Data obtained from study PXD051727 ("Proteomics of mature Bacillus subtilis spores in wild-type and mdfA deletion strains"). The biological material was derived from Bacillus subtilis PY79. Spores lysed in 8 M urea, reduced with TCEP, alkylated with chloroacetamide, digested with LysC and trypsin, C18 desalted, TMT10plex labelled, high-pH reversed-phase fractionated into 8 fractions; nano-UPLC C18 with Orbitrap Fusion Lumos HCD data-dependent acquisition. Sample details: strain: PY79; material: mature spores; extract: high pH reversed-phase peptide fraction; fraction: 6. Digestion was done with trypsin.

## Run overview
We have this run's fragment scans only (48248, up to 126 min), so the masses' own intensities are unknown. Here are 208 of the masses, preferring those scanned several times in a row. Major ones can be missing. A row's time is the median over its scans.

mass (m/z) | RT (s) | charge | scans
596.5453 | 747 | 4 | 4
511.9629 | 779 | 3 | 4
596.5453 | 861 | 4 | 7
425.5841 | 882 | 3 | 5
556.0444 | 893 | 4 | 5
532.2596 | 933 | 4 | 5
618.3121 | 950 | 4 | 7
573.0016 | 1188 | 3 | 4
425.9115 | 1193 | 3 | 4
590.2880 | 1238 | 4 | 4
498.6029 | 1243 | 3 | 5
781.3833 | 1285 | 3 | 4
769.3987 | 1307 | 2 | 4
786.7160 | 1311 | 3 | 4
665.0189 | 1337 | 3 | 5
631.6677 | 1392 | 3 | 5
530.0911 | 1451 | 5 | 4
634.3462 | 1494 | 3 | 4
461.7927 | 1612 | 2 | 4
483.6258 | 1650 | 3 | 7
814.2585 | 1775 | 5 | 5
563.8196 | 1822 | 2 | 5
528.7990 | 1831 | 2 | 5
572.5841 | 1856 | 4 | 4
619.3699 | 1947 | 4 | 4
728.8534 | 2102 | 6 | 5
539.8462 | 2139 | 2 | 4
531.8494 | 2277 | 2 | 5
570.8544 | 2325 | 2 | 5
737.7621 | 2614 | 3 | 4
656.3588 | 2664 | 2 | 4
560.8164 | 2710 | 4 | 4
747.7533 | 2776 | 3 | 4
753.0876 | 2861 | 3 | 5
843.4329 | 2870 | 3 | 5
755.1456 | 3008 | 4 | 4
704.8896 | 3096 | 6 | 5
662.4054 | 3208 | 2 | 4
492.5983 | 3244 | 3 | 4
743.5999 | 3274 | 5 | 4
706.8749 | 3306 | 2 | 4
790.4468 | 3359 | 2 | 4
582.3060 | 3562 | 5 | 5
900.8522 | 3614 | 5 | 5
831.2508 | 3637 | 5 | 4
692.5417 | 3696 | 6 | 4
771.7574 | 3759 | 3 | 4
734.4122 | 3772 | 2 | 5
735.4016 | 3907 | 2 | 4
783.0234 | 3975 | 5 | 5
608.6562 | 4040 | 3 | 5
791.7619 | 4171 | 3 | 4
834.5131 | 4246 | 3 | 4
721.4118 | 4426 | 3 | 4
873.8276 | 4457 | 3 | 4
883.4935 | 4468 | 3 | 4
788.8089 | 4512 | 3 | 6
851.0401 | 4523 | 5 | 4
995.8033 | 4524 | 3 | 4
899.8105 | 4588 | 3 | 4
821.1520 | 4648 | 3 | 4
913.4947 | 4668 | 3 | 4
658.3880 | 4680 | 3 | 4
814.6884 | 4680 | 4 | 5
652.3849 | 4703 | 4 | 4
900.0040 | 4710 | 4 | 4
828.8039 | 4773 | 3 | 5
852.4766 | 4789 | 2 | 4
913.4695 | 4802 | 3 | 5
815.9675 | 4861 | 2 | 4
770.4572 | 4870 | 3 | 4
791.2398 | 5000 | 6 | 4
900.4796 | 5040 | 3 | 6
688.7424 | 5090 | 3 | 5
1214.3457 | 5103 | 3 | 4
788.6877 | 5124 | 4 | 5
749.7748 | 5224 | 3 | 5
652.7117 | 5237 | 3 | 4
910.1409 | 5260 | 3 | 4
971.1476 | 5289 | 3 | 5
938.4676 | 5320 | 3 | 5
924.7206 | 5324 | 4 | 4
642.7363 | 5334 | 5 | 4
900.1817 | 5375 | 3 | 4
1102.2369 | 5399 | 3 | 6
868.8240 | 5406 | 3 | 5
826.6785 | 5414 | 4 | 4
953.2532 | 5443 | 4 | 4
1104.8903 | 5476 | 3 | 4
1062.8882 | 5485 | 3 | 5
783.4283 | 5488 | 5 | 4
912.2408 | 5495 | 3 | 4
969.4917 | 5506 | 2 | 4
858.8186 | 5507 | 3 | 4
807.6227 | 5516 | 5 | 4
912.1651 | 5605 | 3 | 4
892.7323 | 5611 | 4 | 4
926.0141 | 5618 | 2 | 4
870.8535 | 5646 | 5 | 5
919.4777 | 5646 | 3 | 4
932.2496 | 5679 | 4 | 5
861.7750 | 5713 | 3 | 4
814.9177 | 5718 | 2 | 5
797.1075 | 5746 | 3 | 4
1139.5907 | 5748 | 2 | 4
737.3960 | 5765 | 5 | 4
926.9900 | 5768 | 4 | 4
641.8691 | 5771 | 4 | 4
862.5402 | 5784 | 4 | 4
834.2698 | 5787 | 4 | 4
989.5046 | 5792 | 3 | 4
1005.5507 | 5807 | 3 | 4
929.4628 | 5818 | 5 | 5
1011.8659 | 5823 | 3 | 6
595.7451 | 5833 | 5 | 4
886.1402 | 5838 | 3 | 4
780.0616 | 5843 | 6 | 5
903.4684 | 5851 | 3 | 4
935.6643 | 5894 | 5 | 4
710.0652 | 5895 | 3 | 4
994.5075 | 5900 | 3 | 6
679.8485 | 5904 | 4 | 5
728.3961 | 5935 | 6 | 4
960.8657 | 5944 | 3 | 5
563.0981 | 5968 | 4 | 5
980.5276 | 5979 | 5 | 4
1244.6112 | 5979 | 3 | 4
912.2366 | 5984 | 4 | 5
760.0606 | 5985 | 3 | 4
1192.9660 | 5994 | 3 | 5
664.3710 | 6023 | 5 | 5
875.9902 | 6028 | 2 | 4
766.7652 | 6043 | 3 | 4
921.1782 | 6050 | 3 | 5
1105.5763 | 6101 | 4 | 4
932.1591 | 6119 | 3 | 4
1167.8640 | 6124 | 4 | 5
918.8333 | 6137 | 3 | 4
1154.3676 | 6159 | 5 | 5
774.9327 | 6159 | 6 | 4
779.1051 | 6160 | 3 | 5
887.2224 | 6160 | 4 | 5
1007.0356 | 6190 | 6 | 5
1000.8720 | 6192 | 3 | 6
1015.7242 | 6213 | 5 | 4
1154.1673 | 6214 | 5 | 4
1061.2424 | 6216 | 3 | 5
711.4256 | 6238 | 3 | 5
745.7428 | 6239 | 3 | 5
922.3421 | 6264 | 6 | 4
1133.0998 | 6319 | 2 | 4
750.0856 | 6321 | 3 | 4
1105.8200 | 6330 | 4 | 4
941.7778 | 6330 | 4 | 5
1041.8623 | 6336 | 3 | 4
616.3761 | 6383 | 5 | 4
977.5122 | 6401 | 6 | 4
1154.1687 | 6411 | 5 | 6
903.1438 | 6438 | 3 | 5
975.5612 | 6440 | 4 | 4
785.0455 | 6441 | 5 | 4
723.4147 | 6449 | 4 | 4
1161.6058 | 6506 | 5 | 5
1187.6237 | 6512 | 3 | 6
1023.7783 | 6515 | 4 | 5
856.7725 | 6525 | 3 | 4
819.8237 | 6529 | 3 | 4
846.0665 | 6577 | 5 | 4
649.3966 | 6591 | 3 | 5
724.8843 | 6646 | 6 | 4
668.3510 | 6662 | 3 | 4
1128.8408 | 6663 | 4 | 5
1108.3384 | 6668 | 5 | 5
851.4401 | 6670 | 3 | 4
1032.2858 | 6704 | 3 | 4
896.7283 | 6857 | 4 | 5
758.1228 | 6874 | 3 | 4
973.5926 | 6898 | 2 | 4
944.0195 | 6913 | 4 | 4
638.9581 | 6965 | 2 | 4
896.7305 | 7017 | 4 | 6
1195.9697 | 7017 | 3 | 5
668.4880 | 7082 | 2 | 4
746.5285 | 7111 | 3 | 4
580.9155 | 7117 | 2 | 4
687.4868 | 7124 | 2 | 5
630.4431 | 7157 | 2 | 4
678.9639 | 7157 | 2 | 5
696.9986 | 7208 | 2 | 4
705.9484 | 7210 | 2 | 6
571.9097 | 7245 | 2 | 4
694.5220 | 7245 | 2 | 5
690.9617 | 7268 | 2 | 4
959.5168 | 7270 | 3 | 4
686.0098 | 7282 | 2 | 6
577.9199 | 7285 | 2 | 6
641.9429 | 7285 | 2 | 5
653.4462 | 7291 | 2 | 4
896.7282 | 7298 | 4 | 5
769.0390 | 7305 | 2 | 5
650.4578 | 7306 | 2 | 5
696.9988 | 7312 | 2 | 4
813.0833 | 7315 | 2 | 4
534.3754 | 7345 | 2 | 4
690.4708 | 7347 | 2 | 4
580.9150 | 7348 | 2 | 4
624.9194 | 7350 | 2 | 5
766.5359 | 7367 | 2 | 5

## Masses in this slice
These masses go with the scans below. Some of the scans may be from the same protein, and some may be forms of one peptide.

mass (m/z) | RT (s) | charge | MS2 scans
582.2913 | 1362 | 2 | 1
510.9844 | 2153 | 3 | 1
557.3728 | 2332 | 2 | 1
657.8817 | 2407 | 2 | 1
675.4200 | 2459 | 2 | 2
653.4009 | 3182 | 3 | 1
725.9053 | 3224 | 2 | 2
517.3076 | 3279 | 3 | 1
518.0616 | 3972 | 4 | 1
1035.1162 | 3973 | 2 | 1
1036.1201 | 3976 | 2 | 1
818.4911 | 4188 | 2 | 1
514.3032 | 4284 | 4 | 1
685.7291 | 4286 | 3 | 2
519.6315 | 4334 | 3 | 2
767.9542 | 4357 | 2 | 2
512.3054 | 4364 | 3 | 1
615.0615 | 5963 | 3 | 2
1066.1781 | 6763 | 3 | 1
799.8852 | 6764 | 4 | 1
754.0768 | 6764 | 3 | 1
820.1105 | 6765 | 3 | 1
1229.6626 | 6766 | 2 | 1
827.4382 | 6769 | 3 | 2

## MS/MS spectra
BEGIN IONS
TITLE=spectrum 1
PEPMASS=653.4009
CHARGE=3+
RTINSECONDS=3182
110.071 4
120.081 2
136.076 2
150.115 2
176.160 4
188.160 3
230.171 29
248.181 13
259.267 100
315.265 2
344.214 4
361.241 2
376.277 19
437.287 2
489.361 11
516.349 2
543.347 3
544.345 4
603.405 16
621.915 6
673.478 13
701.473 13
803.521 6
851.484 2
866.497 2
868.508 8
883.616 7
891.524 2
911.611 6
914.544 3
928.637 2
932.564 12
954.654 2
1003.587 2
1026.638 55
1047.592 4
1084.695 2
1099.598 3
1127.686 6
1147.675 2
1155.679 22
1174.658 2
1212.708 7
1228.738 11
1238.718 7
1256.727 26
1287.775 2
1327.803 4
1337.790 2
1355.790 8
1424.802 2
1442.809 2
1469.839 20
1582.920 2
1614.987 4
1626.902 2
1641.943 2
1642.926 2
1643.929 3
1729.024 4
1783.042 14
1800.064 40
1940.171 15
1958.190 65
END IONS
ID: [+229.1629]-NK[+229.1629]PLDETVNLK[+229.1629]
Match probability: 99%
Protein: ATP-dependent zinc metalloprotease FtsH (ftsH, P37476)
Fragment matches: whole tag (230.171), b1 (344.214), y1 (376.277), y2 (489.361), y3 (603.405), a2 (673.478), b2 (701.473), y5 (803.521), a4 (883.616), b4 (911.611), y6 (932.564), b5 (1026.638), y7 (1047.592), a6 (1127.686), b6 (1155.679), a7 (1228.738), b7-H2O (1238.718), b7 (1256.727), a8 (1327.803), b8-H2O (1337.790), b8 (1355.790), b9 (1469.839), b10 (1582.920), y10 (1614.987), p (1958.190)

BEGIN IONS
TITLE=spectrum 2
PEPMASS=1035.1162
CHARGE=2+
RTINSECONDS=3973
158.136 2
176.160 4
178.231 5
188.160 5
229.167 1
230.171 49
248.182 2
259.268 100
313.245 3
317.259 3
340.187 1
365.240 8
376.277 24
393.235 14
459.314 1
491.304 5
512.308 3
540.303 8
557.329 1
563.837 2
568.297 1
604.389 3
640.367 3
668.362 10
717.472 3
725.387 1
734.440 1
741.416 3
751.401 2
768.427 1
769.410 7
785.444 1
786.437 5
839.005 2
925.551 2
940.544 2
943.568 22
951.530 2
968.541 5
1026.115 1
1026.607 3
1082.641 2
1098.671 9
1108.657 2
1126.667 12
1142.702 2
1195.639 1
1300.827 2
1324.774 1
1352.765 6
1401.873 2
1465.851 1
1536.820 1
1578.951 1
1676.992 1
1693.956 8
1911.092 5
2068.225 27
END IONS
ID: [+229.1629]-YFQTK[+229.1629]PELLDK[+229.1629]
Match probability: 99%
Protein: ATP-dependent zinc metalloprotease FtsH (ftsH, P37476)
Fragment matches: whole tag (230.171), int PEL (340.187), a1 (365.240), y1 (376.277), b1 (393.235), y2 (491.304), a2 (512.308), b2 (540.303), b5^2+ (563.837), int PELLD (568.297), y3 (604.389), a3 (640.367), b3 (668.362), y4 (717.472), int FQTK[+229.1629] (734.440), a4 (741.416), b4-H2O (751.401), b4 (769.410), y10^2+ (839.005), y6-H2O (925.551), y6 (943.568), p-H2O^2+ (1026.115), p-NH3^2+ (1026.607), a5 (1098.671), b5-H2O (1108.657), b5 (1126.667), y7 (1300.827), a7 (1324.774), b7 (1352.765), y8 (1401.873), b8 (1465.851), y10 (1676.992), b10 (1693.956)

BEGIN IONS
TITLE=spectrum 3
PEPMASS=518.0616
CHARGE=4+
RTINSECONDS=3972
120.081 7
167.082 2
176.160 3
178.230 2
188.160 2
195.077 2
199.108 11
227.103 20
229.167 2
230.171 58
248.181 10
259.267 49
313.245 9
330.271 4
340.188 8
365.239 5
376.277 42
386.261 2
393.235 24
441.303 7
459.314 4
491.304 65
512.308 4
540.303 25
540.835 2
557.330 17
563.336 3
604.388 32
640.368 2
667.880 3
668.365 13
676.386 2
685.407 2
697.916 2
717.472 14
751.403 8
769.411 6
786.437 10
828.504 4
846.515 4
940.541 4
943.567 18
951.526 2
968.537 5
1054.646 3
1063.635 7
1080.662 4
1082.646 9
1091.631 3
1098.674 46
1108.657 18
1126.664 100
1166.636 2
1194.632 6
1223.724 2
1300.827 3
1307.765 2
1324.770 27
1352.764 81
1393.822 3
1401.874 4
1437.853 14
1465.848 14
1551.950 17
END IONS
The same neutral mass as scan 2, in a different charge state and at about the same time. Shared peaks include scan 2's b8, y1, y2, y3, y4, y6, y7 and y8.
ID: [+229.1629]-YFQTK[+229.1629]PELLDK[+229.1629]
Match probability: 99%
Protein: ATP-dependent zinc metalloprotease FtsH (ftsH, P37476)
Fragment matches: imm F (120.081), int PE-CO (199.108), int PE (227.103), whole tag (230.171), int PEL (340.188), a1 (365.239), y1 (376.277), b1 (393.235), int TK[+229.1629]-H2O (441.303), int TK[+229.1629] (459.314), y2 (491.304), a2 (512.308), b2 (540.303), y3 (604.388), a3 (640.368), b7-H2O^2+ (667.880), b3 (668.365), int TK[+229.1629]PE (685.407), y4 (717.472), b4-H2O (751.403), b4 (769.411), y5-H2O (828.504), y5 (846.515), y6 (943.567), a5 (1098.674), b5-H2O (1108.657), b5 (1126.664), b6 (1223.724), y7 (1300.827), a7 (1324.770), b7 (1352.764), y8 (1401.874), a8 (1437.853), b8 (1465.848)

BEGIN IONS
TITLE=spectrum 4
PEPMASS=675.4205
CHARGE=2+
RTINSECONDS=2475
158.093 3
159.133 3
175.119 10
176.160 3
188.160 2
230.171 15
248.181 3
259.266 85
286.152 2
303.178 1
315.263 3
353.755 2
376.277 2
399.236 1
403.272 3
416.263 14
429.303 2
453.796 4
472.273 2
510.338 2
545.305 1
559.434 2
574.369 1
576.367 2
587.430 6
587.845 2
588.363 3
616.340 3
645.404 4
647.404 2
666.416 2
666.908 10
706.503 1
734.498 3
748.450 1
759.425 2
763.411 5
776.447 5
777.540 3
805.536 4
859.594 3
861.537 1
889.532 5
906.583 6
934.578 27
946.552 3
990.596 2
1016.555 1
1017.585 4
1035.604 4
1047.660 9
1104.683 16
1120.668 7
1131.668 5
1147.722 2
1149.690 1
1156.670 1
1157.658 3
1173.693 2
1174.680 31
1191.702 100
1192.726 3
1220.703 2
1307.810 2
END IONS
ID: [+229.1629]-K[+229.1629]FAELGAR
Match probability: 99%
Protein: ATP-dependent zinc metalloprotease FtsH (ftsH, P37476)
Fragment matches: y1-NH3 (158.093), y1 (175.119), whole tag (230.171), y3-NH3 (286.152), y3 (303.178), y4-NH3 (399.236), y4 (416.263), y5 (545.305), a1 (559.434), b1 (587.430), b7^2+ (588.363), y6 (616.340), p-H2O^2+ (666.416), p-NH3^2+ (666.908), a2 (706.503), b2 (734.498), y7 (763.411), a3 (777.540), b3 (805.536), a4 (906.583), b4 (934.578), b5 (1047.660), b6 (1104.683)

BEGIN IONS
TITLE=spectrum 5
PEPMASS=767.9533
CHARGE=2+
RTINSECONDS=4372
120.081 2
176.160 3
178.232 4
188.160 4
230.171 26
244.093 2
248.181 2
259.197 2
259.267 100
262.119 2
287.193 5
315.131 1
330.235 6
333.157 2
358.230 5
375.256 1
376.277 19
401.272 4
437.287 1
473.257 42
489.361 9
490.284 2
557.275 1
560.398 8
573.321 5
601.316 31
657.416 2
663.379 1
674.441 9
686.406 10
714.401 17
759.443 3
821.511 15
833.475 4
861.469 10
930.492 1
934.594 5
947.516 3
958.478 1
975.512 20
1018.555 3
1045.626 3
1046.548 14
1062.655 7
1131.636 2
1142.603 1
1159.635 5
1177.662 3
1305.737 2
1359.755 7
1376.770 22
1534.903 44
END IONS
ID: [+229.1629]-GADQIFNALK[+229.1629]
Match probability: 99%
Protein: ATP-dependent zinc metalloprotease FtsH (ftsH, P37476)
Fragment matches: imm F (120.081), whole tag (230.171), int DQ (244.093), a1 (259.197), int FN (262.119), b1 (287.193), int ADQ (315.131), a2 (330.235), int FNA (333.157), b2 (358.230), y1 (376.277), b3 (473.257), y2 (489.361), y3 (560.398), a4 (573.321), b4 (601.316), y4-NH3 (657.416), y4 (674.441), a5 (686.406), b5 (714.401), p-NH3^2+ (759.443), y5 (821.511), a6 (833.475), b6 (861.469), y6 (934.594), a7 (947.516), b7-NH3 (958.478), b7 (975.512), a8 (1018.555), y7-NH3 (1045.626), b8 (1046.548), y7 (1062.655), a9 (1131.636), b9-NH3 (1142.603), b9 (1159.635), p (1534.903)

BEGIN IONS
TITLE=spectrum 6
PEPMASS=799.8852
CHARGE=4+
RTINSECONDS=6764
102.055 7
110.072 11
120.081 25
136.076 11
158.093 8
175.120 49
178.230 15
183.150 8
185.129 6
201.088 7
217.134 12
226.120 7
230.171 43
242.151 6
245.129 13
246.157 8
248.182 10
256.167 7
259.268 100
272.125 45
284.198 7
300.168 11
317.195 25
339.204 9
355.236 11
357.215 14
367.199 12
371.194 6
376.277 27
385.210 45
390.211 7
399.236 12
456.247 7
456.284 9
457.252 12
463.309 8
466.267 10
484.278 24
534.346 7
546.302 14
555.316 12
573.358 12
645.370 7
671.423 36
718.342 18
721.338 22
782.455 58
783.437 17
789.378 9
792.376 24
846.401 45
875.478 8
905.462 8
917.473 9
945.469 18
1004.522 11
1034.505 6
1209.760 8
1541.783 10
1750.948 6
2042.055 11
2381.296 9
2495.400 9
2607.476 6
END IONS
ID: [+229.1629]-AC[+57.0215]AGEAGVPFFSISGSDFVEM[+15.9949]FVGVGASR
Match probability: 90%
Protein: ATP-dependent zinc metalloprotease FtsH (ftsH, P37476)
Fragment matches: imm E (102.055), imm F (120.081), y1-NH3 (158.093), y1 (175.120), whole tag (230.171), int VGV (256.167), y4 (390.211), y6 (546.302), y7 (645.370), b5 (718.342), b6 (789.378), b7 (846.401), y9-CH4SO (875.478), a8 (917.473), b8 (945.469), y10-CH4SO (1004.522)

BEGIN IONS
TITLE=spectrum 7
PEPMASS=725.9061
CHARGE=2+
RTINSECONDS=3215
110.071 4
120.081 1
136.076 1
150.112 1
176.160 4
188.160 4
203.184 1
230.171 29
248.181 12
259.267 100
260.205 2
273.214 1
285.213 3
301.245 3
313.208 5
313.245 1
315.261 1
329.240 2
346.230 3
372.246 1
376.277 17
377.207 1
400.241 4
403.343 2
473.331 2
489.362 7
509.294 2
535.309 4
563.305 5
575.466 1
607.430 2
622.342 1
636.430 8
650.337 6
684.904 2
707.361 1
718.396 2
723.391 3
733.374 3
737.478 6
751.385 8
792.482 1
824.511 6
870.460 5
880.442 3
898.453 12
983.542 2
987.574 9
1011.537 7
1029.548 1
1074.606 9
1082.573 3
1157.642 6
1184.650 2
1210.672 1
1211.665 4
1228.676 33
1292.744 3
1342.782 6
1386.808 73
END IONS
ID: [+229.1629]-M[+15.9949]SYSTFIK[+229.1629]
Match probability: 90%
Protein: ATP-dependent zinc metalloprotease FtsH (ftsH, P37476)
Fragment matches: imm F (120.081), imm Y (136.076), whole tag (230.171), y1 (376.277), b1 (377.207), b2-CH4SO (400.241), y2 (489.362), b3-CH4SO (563.305), y3 (636.430), b4-CH4SO (650.337), y4 (737.478), b5-CH4SO (751.385), y5 (824.511), b6-CH4SO (898.453), y6 (987.574), b7-CH4SO (1011.537), y7 (1074.606)

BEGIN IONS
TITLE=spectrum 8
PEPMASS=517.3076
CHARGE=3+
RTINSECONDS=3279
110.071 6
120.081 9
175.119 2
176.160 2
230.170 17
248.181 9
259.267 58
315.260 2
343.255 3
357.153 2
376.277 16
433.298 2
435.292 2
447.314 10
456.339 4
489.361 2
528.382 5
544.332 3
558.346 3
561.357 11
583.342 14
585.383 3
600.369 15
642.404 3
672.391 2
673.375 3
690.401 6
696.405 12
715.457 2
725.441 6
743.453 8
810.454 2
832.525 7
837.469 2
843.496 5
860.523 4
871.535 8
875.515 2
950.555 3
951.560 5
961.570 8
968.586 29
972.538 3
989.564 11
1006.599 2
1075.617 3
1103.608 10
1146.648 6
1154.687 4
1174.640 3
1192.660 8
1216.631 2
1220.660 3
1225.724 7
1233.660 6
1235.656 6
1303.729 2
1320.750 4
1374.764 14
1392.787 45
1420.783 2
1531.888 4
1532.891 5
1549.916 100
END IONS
ID: [+229.1629]-VRDLFENAK[+229.1629]
Match probability: 99%
Protein: ATP-dependent zinc metalloprotease FtsH (ftsH, P37476)
Fragment matches: imm F (120.081), whole tag (230.170), y1 (376.277), y2 (447.314), y3-NH3 (544.332), y3 (561.357), b3-NH3 (583.342), b3 (600.369), y4-H2O (672.391), y4-NH3 (673.375), y4 (690.401), a5 (832.525), y5 (837.469), b5-NH3 (843.496), b5 (860.523), y6 (950.555), a6 (961.570), b6-NH3 (972.538), b6 (989.564), a7 (1075.617), b7 (1103.608), a8 (1146.648), b8 (1174.640), p (1549.916)

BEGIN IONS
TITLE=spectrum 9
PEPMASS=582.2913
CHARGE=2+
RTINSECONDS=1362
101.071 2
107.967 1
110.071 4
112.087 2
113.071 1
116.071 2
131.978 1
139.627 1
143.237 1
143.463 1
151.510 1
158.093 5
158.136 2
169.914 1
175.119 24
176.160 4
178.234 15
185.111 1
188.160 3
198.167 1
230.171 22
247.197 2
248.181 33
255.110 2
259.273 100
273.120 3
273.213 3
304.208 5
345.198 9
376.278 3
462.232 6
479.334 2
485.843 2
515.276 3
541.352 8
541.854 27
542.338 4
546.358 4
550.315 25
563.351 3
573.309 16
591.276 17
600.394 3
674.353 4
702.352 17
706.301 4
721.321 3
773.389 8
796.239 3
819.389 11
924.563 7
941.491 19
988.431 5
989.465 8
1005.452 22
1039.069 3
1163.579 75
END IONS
ID: [+229.1629]-DIDEATDR
Match probability: 99%
Protein: ATP-dependent zinc metalloprotease FtsH (ftsH, P37476)
Fragment matches: imm R-NH3 (112.087), y1-NH3 (158.093), y1 (175.119), whole tag (230.171), y2-NH3 (273.120), b1 (345.198), y4 (462.232), b3 (573.309), y5 (591.276), a4 (674.353), b4 (702.352), y6 (706.301), b5 (773.389), y7 (819.389), b7 (989.465), p (1163.579)

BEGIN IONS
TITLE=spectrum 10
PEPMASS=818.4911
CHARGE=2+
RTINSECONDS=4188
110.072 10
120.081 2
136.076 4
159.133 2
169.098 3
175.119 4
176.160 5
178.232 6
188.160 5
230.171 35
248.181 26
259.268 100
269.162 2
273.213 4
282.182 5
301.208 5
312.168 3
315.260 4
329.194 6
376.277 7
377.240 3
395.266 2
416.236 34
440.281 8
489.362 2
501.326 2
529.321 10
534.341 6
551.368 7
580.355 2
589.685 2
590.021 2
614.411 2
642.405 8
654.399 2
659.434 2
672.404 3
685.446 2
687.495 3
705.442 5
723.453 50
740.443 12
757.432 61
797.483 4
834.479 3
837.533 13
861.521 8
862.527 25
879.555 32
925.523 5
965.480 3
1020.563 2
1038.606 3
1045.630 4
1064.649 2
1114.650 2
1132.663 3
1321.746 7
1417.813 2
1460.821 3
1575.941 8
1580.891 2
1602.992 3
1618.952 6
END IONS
ID: [+229.1629]-ADILDPALLRPGR
Match probability: 99%
Protein: ATP-dependent zinc metalloprotease FtsH (ftsH, P37476)
Fragment matches: y1 (175.119), whole tag (230.171), a1 (273.213), int PAL (282.182), b1 (301.208), y3-NH3 (312.168), y3 (329.194), int PALL (395.266), b2 (416.236), y8^2+ (440.281), a3 (501.326), b3 (529.321), int PALLR (551.368), a4 (614.411), b4 (642.405), b10^2+ (654.399), b5 (757.432), y8-NH3 (862.527), y8 (879.555), b7 (925.523), b8 (1038.606)

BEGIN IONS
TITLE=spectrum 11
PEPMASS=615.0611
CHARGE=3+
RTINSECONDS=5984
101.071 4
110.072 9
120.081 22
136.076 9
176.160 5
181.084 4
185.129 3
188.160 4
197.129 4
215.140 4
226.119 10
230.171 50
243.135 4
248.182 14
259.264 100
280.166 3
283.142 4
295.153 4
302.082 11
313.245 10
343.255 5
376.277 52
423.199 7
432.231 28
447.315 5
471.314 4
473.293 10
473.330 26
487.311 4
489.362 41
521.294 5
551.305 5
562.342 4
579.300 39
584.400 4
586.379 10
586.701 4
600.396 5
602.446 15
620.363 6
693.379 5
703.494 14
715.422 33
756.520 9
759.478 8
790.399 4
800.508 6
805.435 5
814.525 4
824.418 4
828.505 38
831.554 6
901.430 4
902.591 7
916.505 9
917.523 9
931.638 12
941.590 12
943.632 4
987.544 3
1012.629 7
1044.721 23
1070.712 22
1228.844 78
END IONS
ID: DK[+229.1629]LELIAQTLLK[+229.1629]
Match probability: 99%
Protein: ATP-dependent zinc metalloprotease FtsH (ftsH, P37476)
Fragment matches: imm Q (101.071), whole tag (230.171), y1 (376.277), b2 (473.293), y2 (489.362), b3 (586.379), int K[+229.1629]LE (600.396), y3 (602.446), y4 (703.494), b4 (715.422), a5 (800.508), y5-NH3 (814.525), b5 (828.505), y5 (831.554), y6 (902.591), b6 (941.590), b7 (1012.629)

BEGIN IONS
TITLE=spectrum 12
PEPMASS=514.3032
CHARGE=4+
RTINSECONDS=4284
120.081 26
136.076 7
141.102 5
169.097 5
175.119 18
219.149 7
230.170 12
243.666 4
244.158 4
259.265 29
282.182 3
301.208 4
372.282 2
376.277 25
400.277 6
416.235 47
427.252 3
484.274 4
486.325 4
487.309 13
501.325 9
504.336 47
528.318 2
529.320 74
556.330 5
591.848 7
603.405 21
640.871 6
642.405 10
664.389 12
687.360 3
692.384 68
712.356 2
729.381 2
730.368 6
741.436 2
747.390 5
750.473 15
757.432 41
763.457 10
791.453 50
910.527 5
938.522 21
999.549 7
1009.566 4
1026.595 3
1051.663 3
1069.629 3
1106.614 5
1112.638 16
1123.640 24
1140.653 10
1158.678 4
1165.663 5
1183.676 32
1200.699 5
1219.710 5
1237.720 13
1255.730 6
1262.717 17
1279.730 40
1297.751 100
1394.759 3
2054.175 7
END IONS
Relative to scan 10, the neutral mass is about 418.22 Da heavier. The peaks in common include scan 10's b1, b2, b3, b4, b5 and y1. Shifted by that mass: that scan's y8 to 1297.751 (y11 here).
ID: [+229.1629]-ADILDPALLRPGRFDR
Match probability: 90%
Protein: ATP-dependent zinc metalloprotease FtsH (ftsH, P37476)
Fragment matches: imm F (120.081), int PA-CO (141.102), int PA (169.097), y1 (175.119), whole tag (230.170), int PAL (282.182), b1 (301.208), b2 (416.235), a3 (501.325), b3 (529.320), y9-H2O^2+ (556.330), y10-H2O^2+ (591.848), y11-NH3^2+ (640.871), b4 (642.405), y6-H2O (729.381), y6-NH3 (730.368), y6 (747.390), b5 (757.432), y8-NH3 (999.549), y9-NH3 (1112.638), y10-NH3 (1183.676), y10 (1200.699), y11-H2O (1279.730), y11 (1297.751), y12-H2O (1394.759), p (2054.175)

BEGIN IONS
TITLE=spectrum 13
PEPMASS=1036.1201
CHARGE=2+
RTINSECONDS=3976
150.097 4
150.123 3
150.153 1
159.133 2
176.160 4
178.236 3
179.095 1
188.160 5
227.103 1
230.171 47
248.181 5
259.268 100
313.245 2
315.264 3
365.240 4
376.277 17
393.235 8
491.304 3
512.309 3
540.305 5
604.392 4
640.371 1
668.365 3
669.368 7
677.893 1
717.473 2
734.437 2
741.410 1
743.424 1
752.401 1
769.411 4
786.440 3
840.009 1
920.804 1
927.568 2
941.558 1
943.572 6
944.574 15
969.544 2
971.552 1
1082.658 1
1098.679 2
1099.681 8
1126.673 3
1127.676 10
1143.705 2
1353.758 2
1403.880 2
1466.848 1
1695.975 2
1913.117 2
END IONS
ID: [+229.1629]-YFQTK[+229.1629]PELLDK[+229.1629] as its M+2 isotope
Match probability: 99%
Protein: ATP-dependent zinc metalloprotease FtsH (ftsH, P37476)
Fragment matches: whole tag (230.171), a1 (365.240), y1 (376.277), b1 (393.235), y2 (491.304), a2 (512.309), b2 (540.305), y3 (604.392), a3 (640.371), b3 (668.365), b3 isotope (669.368), y4 (717.473), b4 (769.411), y6 (943.572), y6 isotope (944.574), a5 (1098.679), a5 isotope (1099.681), b5 (1126.673), b5 isotope (1127.676)

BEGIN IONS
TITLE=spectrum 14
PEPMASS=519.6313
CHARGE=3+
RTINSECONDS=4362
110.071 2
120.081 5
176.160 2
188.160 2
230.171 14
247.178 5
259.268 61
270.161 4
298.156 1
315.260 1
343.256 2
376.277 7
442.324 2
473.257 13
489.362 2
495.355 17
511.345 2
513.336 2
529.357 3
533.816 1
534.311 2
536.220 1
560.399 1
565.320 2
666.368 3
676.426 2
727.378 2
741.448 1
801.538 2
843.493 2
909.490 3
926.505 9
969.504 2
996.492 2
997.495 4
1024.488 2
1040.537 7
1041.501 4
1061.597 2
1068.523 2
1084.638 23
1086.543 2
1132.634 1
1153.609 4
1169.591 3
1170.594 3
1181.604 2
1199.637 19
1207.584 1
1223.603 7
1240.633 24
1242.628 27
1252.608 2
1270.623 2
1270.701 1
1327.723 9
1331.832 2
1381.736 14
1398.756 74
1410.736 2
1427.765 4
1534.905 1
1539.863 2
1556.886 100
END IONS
ID: none found

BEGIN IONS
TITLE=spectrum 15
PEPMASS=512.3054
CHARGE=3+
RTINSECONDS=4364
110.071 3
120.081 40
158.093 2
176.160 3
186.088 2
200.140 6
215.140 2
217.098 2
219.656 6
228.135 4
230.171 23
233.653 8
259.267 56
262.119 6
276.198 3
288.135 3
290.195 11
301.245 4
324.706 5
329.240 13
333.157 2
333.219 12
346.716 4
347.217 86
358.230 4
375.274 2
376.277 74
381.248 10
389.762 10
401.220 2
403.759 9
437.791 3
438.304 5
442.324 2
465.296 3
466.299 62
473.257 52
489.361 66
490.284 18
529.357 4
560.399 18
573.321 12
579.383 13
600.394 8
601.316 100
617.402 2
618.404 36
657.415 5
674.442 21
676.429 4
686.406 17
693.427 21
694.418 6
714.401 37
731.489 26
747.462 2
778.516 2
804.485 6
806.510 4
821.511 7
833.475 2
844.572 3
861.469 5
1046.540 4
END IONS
The same neutral mass as scan 5, at another charge and at about the same time. The peaks in common include that scan's b4, b5, b6, y1, y2, y3, y4 and y5.
ID: [+229.1629]-GADQIFNALK[+229.1629]
Match probability: 99%
Protein: ATP-dependent zinc metalloprotease FtsH (ftsH, P37476)
Fragment matches: imm F (120.081), int NA-CO (158.093), int NA (186.088), whole tag (230.171), int FN (262.119), int FNA (333.157), b2 (358.230), y1 (376.277), b3 (473.257), y2 (489.361), y3 (560.399), a4 (573.321), b4 (601.316), y4-NH3 (657.415), y4 (674.442), a5 (686.406), b5 (714.401), y5-NH3 (804.485), y5 (821.511), a6 (833.475), b6 (861.469)
Probable second peptide in the scan: [+229.1629]-VHINILEIK[+229.1629] (3+, m/z 513.00): b2 (466.299), b3 (579.383), y3 (618.404), b4 (693.427), y4 (731.489), b5 (806.510), y5 (844.572)

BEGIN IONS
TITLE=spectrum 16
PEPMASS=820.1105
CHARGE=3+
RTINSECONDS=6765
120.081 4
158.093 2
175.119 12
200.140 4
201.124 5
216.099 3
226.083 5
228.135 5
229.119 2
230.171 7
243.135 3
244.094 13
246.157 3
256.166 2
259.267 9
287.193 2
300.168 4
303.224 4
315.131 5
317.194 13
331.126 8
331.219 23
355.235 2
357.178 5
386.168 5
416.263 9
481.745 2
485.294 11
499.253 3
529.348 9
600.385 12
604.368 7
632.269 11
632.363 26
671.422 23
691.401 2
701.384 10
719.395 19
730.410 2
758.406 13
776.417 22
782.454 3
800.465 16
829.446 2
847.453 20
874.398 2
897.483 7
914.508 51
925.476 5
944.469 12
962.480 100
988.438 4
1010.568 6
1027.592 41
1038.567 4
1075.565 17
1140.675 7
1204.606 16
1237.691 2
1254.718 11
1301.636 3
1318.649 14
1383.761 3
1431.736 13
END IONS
ID: [+229.1629]-TPGFSGADLENLLNEAALVAAR
Match probability: 99%
Protein: ATP-dependent zinc metalloprotease FtsH (ftsH, P37476)
Fragment matches: imm F (120.081), y1-NH3 (158.093), y1 (175.119), int NL-CO (200.140), int DL-CO (201.124), int SGA (216.099), int EN-H2O (226.083), int NL (228.135), int DL (229.119), whole tag (230.171), int LE (243.135), int EN (244.094), y2 (246.157), int AAL (256.166), y3-NH3 (300.168), a1 (303.224), int NEA (315.131), y3 (317.194), int SGAD (331.126), b1 (331.219), int AALV (355.235), int LEN (357.178), int NEAA (386.168), y4 (416.263), b3 (485.294), y5 (529.348), y6 (600.385), a4 (604.368), b4 (632.363), y7 (671.422), a5 (691.401), b5-H2O (701.384), b5 (719.395), b6-H2O (758.406), b6 (776.417), y8-H2O (782.454), y8 (800.465), b7-H2O (829.446), b7 (847.453), y9-NH3 (897.483), y9 (914.508), b8-H2O (944.469), b8 (962.480), y10-NH3 (1010.568), y10 (1027.592), b9 (1075.565), y11 (1140.675), b10 (1204.606), y12-NH3 (1237.691), y12 (1254.718), b11-NH3 (1301.636), b11 (1318.649), y13 (1383.761), b12 (1431.736)

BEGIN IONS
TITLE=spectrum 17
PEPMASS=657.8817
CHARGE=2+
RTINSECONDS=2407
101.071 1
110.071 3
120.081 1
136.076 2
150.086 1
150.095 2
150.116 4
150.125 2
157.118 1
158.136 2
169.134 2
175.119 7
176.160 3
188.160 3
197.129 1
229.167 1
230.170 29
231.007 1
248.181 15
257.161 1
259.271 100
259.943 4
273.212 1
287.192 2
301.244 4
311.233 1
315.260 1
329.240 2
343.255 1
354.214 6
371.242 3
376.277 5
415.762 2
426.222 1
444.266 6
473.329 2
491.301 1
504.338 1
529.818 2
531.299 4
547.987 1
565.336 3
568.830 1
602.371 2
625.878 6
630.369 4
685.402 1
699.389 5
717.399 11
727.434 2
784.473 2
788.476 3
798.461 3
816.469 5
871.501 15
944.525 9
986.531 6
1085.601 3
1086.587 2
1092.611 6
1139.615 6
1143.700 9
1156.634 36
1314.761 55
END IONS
ID: [+229.1629]-VDSVSVQPVR
Match probability: 99%
Protein: ATP-dependent zinc metalloprotease FtsH (ftsH, P37476)
Fragment matches: imm Q (101.071), y1 (175.119), whole tag (230.170), y2-NH3 (257.161), a1 (301.244), b1 (329.240), y3-NH3 (354.214), y3 (371.242), b2 (444.266), b3 (531.299), a4 (602.371), b4 (630.369), y6 (685.402), b5-H2O (699.389), b5 (717.399), y7 (784.473), a6 (788.476), b6-H2O (798.461), b6 (816.469), y8 (871.501), b7 (944.525), y9 (986.531), p (1314.761)

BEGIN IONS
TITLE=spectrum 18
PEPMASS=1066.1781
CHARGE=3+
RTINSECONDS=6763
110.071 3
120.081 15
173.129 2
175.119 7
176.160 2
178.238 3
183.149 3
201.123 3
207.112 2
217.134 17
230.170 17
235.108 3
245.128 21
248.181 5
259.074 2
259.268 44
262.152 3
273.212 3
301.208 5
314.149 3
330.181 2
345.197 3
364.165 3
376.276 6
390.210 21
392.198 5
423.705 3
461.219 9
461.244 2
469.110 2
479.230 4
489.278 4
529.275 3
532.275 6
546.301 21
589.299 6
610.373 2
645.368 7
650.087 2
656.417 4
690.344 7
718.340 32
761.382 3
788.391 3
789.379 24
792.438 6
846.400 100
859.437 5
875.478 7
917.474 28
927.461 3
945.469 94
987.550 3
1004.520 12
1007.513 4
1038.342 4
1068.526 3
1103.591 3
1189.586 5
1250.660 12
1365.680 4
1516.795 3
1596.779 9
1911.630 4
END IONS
Same neutral mass as scan 6, at another charge and at about the same time. Recurring here: scan 6's b5, b6, b7, b8, y1, y4, y6 and y7.
ID: [+229.1629]-AC[+57.0215]AGEAGVPFFSISGSDFVEM[+15.9949]FVGVGASR
Match probability: 99%
Protein: ATP-dependent zinc metalloprotease FtsH (ftsH, P37476)
Fragment matches: imm F (120.081), int SI-CO (173.129), y1 (175.119), int SI (201.123), int FS-CO (207.112), whole tag (230.170), int FS (235.108), y2-NH3 (245.128), y2 (262.152), a1 (273.212), b1 (301.208), y4 (390.210), int PFF (392.198), int PFFS (479.230), y5 (489.278), y6-NH3 (529.275), b3 (532.275), y6 (546.301), b4 (589.299), y7 (645.368), a5 (690.344), b5 (718.340), a6 (761.382), b6 (789.379), y8 (792.438), b7 (846.400), y9-CH4SO (875.478), a8 (917.474), b8-H2O (927.461), b8 (945.469), y10-CH4SO (1004.520), y10 (1068.526), y11-CH4SO (1103.591), b10 (1189.586), y12-CH4SO (1250.660), y13-CH4SO (1365.680)

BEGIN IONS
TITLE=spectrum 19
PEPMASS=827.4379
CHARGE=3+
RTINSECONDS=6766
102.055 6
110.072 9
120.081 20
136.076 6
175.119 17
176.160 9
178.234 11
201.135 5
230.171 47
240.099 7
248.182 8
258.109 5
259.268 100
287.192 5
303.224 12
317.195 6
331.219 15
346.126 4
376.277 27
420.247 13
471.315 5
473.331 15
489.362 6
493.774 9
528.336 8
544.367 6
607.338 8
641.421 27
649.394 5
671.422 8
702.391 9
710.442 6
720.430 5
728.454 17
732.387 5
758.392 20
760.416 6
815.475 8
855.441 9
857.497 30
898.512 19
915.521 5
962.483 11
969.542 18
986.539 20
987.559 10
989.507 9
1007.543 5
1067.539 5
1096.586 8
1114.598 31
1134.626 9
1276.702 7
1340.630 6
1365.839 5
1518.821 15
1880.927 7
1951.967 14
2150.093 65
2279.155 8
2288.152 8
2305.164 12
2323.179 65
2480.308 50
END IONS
ID: [+229.1629]-TPGFSGADLENLLNEAALVAAR plus a sodium ion in place of a proton (+21.982 Da), site not determined
Match probability: 40%
Protein: ATP-dependent zinc metalloprotease FtsH (ftsH, P37476), if the peptide is right
Fragment matches: imm E (102.055), imm F (120.081), y1 (175.119), whole tag (230.171), a1 (303.224), y3 (317.195), b1 (331.219), y7 (671.422), b8 (962.483), y19-H2O^2+ (989.507), b11 (1340.630), y14 (1518.821), b16 (1880.927), b17 (1951.967), y21 (2150.093), p (2480.308)

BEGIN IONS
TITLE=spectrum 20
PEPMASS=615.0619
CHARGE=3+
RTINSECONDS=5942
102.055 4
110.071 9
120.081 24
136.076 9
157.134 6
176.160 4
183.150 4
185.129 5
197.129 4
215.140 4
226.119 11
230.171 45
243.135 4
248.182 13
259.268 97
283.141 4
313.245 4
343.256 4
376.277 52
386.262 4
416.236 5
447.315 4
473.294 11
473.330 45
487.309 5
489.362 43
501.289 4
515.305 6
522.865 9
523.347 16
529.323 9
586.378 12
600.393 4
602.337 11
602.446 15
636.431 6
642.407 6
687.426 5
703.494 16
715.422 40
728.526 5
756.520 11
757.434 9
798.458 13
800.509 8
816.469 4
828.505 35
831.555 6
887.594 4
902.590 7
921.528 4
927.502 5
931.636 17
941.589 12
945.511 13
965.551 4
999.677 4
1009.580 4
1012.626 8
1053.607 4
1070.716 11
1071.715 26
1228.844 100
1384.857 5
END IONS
The same precursor as scan 11. The peaks in common include scan 11's b6, b7, y1, y2, y3, y4, y5 and y6.
ID: DK[+229.1629]LELIAQTLLK[+229.1629]
Match probability: 99%
Protein: ATP-dependent zinc metalloprotease FtsH (ftsH, P37476)
Fragment matches: imm E (102.055), whole tag (230.171), y1 (376.277), b2 (473.294), y2 (489.362), b3 (586.378), int K[+229.1629]LE (600.393), y3 (602.446), a4 (687.426), y4 (703.494), b4 (715.422), a5 (800.509), b5 (828.505), y5 (831.555), y6 (902.590), b6 (941.589), b7 (1012.626)

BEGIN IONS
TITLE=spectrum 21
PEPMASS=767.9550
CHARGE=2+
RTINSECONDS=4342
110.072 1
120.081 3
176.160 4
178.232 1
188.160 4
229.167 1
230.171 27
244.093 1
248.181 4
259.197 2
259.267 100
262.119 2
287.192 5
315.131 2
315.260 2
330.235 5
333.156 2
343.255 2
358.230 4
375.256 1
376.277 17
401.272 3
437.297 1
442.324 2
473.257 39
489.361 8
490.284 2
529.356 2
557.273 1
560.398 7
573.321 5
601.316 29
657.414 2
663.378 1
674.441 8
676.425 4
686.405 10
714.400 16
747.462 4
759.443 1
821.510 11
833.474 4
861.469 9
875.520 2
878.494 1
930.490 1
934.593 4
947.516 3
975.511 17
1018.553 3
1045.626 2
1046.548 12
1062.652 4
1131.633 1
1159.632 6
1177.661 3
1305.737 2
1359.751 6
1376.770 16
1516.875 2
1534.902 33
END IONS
The same neutral mass as scan 15, at another charge and at about the same time. Recurring here: scan 15's b4, b5, b6, y1, y2, y3, y4 and y5.
ID: [+229.1629]-GADQIFNALK[+229.1629]
Match probability: 99%
Protein: ATP-dependent zinc metalloprotease FtsH (ftsH, P37476)
Fragment matches: imm F (120.081), whole tag (230.171), int DQ (244.093), a1 (259.197), int FN (262.119), b1 (287.192), int ADQ (315.131), a2 (330.235), int FNA (333.156), b2 (358.230), y1 (376.277), b3 (473.257), y2 (489.361), y3 (560.398), a4 (573.321), b4 (601.316), y4-NH3 (657.414), y4 (674.441), a5 (686.405), b5 (714.400), p-NH3^2+ (759.443), y5 (821.510), a6 (833.474), b6 (861.469), y6 (934.593), a7 (947.516), b7 (975.511), a8 (1018.553), y7-NH3 (1045.626), b8 (1046.548), y7 (1062.652), a9 (1131.633), b9 (1159.632), p (1534.902)

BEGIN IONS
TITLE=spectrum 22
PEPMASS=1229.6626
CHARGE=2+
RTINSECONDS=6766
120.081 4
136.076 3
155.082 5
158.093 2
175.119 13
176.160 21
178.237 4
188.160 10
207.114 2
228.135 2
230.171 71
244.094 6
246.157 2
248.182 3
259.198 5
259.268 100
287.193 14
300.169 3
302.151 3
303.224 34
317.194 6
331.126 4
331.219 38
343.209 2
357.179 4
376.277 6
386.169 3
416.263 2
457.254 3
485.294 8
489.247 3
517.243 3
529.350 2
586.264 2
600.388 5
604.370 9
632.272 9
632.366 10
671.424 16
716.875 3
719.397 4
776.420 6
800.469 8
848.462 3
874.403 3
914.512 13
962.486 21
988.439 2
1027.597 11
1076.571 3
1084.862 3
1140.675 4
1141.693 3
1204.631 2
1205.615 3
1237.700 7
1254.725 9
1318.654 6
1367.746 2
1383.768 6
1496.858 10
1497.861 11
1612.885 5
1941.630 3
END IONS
The same neutral mass as scan 16, at another charge and at about the same time. The peaks in common include that scan's y6, y7, y8, y9, y10, y11, y12 and y13.
ID: [+229.1629]-TPGFSGADLENLLNEAALVAAR
Match probability: 99%
Protein: ATP-dependent zinc metalloprotease FtsH (ftsH, P37476)
Fragment matches: imm F (120.081), int PG (155.082), y1-NH3 (158.093), y1 (175.119), int NL (228.135), whole tag (230.171), int EN (244.094), y2 (246.157), y3-NH3 (300.169), int PGF (302.151), a1 (303.224), y3 (317.194), int SGAD (331.126), b1 (331.219), int LEN (357.179), int NEAA (386.169), y4 (416.263), b3 (485.294), int PGFSGA (517.243), y5 (529.350), y6 (600.388), a4 (604.370), b4 (632.366), y7 (671.424), b5 (719.397), b6 (776.420), y8 (800.469), y9 (914.512), b8 (962.486), y10 (1027.597), y11 (1140.675), y12-NH3 (1237.700), y12 (1254.725), b11 (1318.654), y13 (1383.768), y14 (1496.858), y14 isotope (1497.861)

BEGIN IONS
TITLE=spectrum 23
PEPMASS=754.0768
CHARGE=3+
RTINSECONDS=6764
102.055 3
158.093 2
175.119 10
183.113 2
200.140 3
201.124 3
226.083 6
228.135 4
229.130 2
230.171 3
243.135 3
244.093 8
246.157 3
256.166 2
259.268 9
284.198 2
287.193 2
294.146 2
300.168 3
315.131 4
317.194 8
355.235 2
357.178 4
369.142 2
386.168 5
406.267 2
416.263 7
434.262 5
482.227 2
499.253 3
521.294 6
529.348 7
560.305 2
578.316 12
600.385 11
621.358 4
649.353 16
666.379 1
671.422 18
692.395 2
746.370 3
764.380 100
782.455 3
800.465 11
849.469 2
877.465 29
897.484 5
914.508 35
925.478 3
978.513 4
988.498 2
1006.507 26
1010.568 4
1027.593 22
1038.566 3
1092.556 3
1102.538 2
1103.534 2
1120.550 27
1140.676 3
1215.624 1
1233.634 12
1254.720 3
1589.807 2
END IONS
Relative to scan 16, the neutral mass is about 198.10 Da lighter. Shared peaks include that scan's y5, y6, y7, y8, y9, y10, y11 and y12. Moved by the same mass: that scan's b3 to 287.193 (b1 here), b4 to 434.262 (b2 here), b5 to 521.294 (b3 here), b6 to 578.316 (b4 here), b7 to 649.353 (b5 here).
ID: [+229.1629]-GFSGADLENLLNEAALVAAR
Match probability: 99%
Protein: ATP-dependent zinc metalloprotease FtsH (ftsH, P37476)
Fragment matches: imm E (102.055), y1-NH3 (158.093), y1 (175.119), int NL-CO (200.140), int EN-H2O (226.083), int NL (228.135), y2-NH3 (229.130), whole tag (230.171), int LE (243.135), int EN (244.093), y2 (246.157), int AAL (256.166), int ALV (284.198), b1 (287.193), y3-NH3 (300.168), int NEA (315.131), y3 (317.194), int AALV (355.235), int LEN (357.178), int NEAA (386.168), a2 (406.267), y4 (416.263), b2 (434.262), b3 (521.294), y5 (529.348), b4-H2O (560.305), b4 (578.316), y6 (600.385), a5 (621.358), b5 (649.353), y7 (671.422), b6-H2O (746.370), b6 (764.380), y8-H2O (782.455), y8 (800.465), a7 (849.469), b7 (877.465), y9-NH3 (897.484), y9 (914.508), y19-H2O^2+ (978.513), b8-H2O (988.498), b8 (1006.507), y10-NH3 (1010.568), y10 (1027.593), a9 (1092.556), b9-H2O (1102.538), b9-NH3 (1103.534), b9 (1120.550), y11 (1140.676), b10-H2O (1215.624), b10 (1233.634), y12 (1254.720), b13 (1589.807)

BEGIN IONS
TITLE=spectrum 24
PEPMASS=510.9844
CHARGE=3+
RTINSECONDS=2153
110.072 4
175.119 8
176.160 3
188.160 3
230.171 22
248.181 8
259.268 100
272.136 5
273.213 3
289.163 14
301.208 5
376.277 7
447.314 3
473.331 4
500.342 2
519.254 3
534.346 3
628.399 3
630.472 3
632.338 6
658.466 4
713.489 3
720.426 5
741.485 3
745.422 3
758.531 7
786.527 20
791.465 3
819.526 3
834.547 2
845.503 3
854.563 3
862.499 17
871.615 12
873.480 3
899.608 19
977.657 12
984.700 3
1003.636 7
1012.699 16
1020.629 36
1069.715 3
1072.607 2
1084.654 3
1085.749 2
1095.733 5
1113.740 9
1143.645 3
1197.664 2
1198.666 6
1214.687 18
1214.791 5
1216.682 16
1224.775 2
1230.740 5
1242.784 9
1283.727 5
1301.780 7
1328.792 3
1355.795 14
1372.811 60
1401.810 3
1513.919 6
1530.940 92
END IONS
ID: [+229.1629]-AK[+229.1629]QILTENR
Match probability: 99%
Protein: ATP-dependent zinc metalloprotease FtsH (ftsH, P37476)
Fragment matches: y1 (175.119), whole tag (230.171), y2-NH3 (272.136), a1 (273.213), y2 (289.163), b1 (301.208), y4 (519.254), a2 (630.472), y5 (632.338), b2 (658.466), y6 (745.422), a3 (758.531), b3 (786.527), a4 (871.615), y7 (873.480), b4 (899.608), a5 (984.700), b5 (1012.699), a6 (1085.749), b6-H2O (1095.733), b6 (1113.740), a7 (1214.791), b7-H2O (1224.775), y8 (1230.740), b7 (1242.784), p (1530.940)

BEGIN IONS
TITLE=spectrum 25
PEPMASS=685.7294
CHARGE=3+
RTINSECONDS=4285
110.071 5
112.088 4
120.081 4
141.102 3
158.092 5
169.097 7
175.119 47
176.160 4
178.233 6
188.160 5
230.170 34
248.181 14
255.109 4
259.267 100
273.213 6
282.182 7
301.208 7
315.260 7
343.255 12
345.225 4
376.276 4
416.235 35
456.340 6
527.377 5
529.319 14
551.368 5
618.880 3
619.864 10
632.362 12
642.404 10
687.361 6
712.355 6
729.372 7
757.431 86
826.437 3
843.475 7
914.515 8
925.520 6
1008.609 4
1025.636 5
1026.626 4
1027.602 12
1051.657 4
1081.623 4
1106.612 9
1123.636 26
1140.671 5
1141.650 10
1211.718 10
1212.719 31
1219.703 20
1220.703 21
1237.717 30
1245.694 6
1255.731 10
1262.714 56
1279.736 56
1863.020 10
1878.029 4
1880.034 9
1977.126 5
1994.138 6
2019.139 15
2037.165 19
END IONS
ID: [+229.1629]-ADILDPALLRPGRFDR as its M+1 isotope
Match probability: 90%
Protein: ATP-dependent zinc metalloprotease FtsH (ftsH, P37476)
Fragment matches: imm R-NH3 (112.088), imm F (120.081), y1-NH3 (158.092), y1 (175.119), whole tag (230.170), a1 (273.213), int PAL (282.182), b1 (301.208), b2 (416.235), b3 (529.319), int PALLR (551.368), b4 (642.404), b5 (757.431), b7 (925.520), y11-H2O (1279.736), b15-NH3 (1863.020)

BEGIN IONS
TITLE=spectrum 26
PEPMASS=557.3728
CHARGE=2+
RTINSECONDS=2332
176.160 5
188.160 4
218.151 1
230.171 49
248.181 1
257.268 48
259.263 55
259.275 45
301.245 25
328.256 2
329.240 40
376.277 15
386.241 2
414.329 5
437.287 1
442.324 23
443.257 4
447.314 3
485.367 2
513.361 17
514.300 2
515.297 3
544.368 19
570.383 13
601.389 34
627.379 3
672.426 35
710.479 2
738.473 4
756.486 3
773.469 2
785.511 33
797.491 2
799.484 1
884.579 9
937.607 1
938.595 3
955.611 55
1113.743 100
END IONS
ID: [+229.1629]-VIAGPAK[+229.1629]
Match probability: 99%
Protein: ATP-dependent zinc metalloprotease FtsH (ftsH, P37476)
Fragment matches: whole tag (230.171), a1 (301.245), b1 (329.240), y1 (376.277), a2 (414.329), b2 (442.324), y2 (447.314), a3 (485.367), b3 (513.361), y3 (544.368), b4 (570.383), y4 (601.389), y5 (672.426), a6 (710.479), b6 (738.473), y6 (785.511), p (1113.743)

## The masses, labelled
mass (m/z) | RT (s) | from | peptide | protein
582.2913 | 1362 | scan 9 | [+229.1629]-DIDEATDR | ftsH
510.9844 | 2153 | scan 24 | [+229.1629]-AK[+229.1629]QILTENR | ftsH
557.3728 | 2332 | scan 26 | [+229.1629]-VIAGPAK[+229.1629] | ftsH
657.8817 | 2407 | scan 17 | [+229.1629]-VDSVSVQPVR | ftsH
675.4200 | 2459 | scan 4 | [+229.1629]-K[+229.1629]FAELGAR | ftsH
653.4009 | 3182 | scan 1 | [+229.1629]-NK[+229.1629]PLDETVNLK[+229.1629] | ftsH
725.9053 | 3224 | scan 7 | [+229.1629]-M[+15.9949]SYSTFIK[+229.1629] | ftsH
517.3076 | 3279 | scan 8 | [+229.1629]-VRDLFENAK[+229.1629] | ftsH
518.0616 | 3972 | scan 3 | [+229.1629]-YFQTK[+229.1629]PELLDK[+229.1629] | ftsH
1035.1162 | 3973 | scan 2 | [+229.1629]-YFQTK[+229.1629]PELLDK[+229.1629] | ftsH
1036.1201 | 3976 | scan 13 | [+229.1629]-YFQTK[+229.1629]PELLDK[+229.1629] as its M+2 isotope | ftsH
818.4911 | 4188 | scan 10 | [+229.1629]-ADILDPALLRPGR | ftsH
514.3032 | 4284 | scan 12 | [+229.1629]-ADILDPALLRPGRFDR | ftsH
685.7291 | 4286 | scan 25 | [+229.1629]-ADILDPALLRPGRFDR as its M+1 isotope | ftsH
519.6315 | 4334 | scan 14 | unknown | -
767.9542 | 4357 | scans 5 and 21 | [+229.1629]-GADQIFNALK[+229.1629] | ftsH
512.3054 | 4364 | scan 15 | [+229.1629]-GADQIFNALK[+229.1629] | ftsH
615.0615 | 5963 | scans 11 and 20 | DK[+229.1629]LELIAQTLLK[+229.1629] | ftsH
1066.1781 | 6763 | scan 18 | [+229.1629]-AC[+57.0215]AGEAGVPFFSISGSDFVEM[+15.9949]FVGVGASR | ftsH
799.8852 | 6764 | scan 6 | [+229.1629]-AC[+57.0215]AGEAGVPFFSISGSDFVEM[+15.9949]FVGVGASR | ftsH
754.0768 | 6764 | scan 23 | [+229.1629]-GFSGADLENLLNEAALVAAR | ftsH
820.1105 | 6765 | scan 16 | [+229.1629]-TPGFSGADLENLLNEAALVAAR | ftsH
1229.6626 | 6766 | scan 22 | [+229.1629]-TPGFSGADLENLLNEAALVAAR | ftsH
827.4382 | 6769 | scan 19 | [+229.1629]-TPGFSGADLENLLNEAALVAAR + a sodium ion in place of a proton (+21.982 Da) (site open) (only a guess) | ftsH, if the peptide is right

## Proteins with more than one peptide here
- Scans 1, 2, 3, 4, 5, 6, 7, 8, 9, 10, 11, 12, 13, 15, 16, 17, 18, 20, 21, 22, 23, 24, 25 and 26: 16 peptides of ATP-dependent zinc metalloprotease FtsH (ftsH, P37476). These scans cover residues 35-42, 49-58, 85-94, 185-192, 213-250, 309-324, 346-356, 362-383, 393-407, 464-474 and 568-588 of its 637 residues. Scan 19 may belong here too.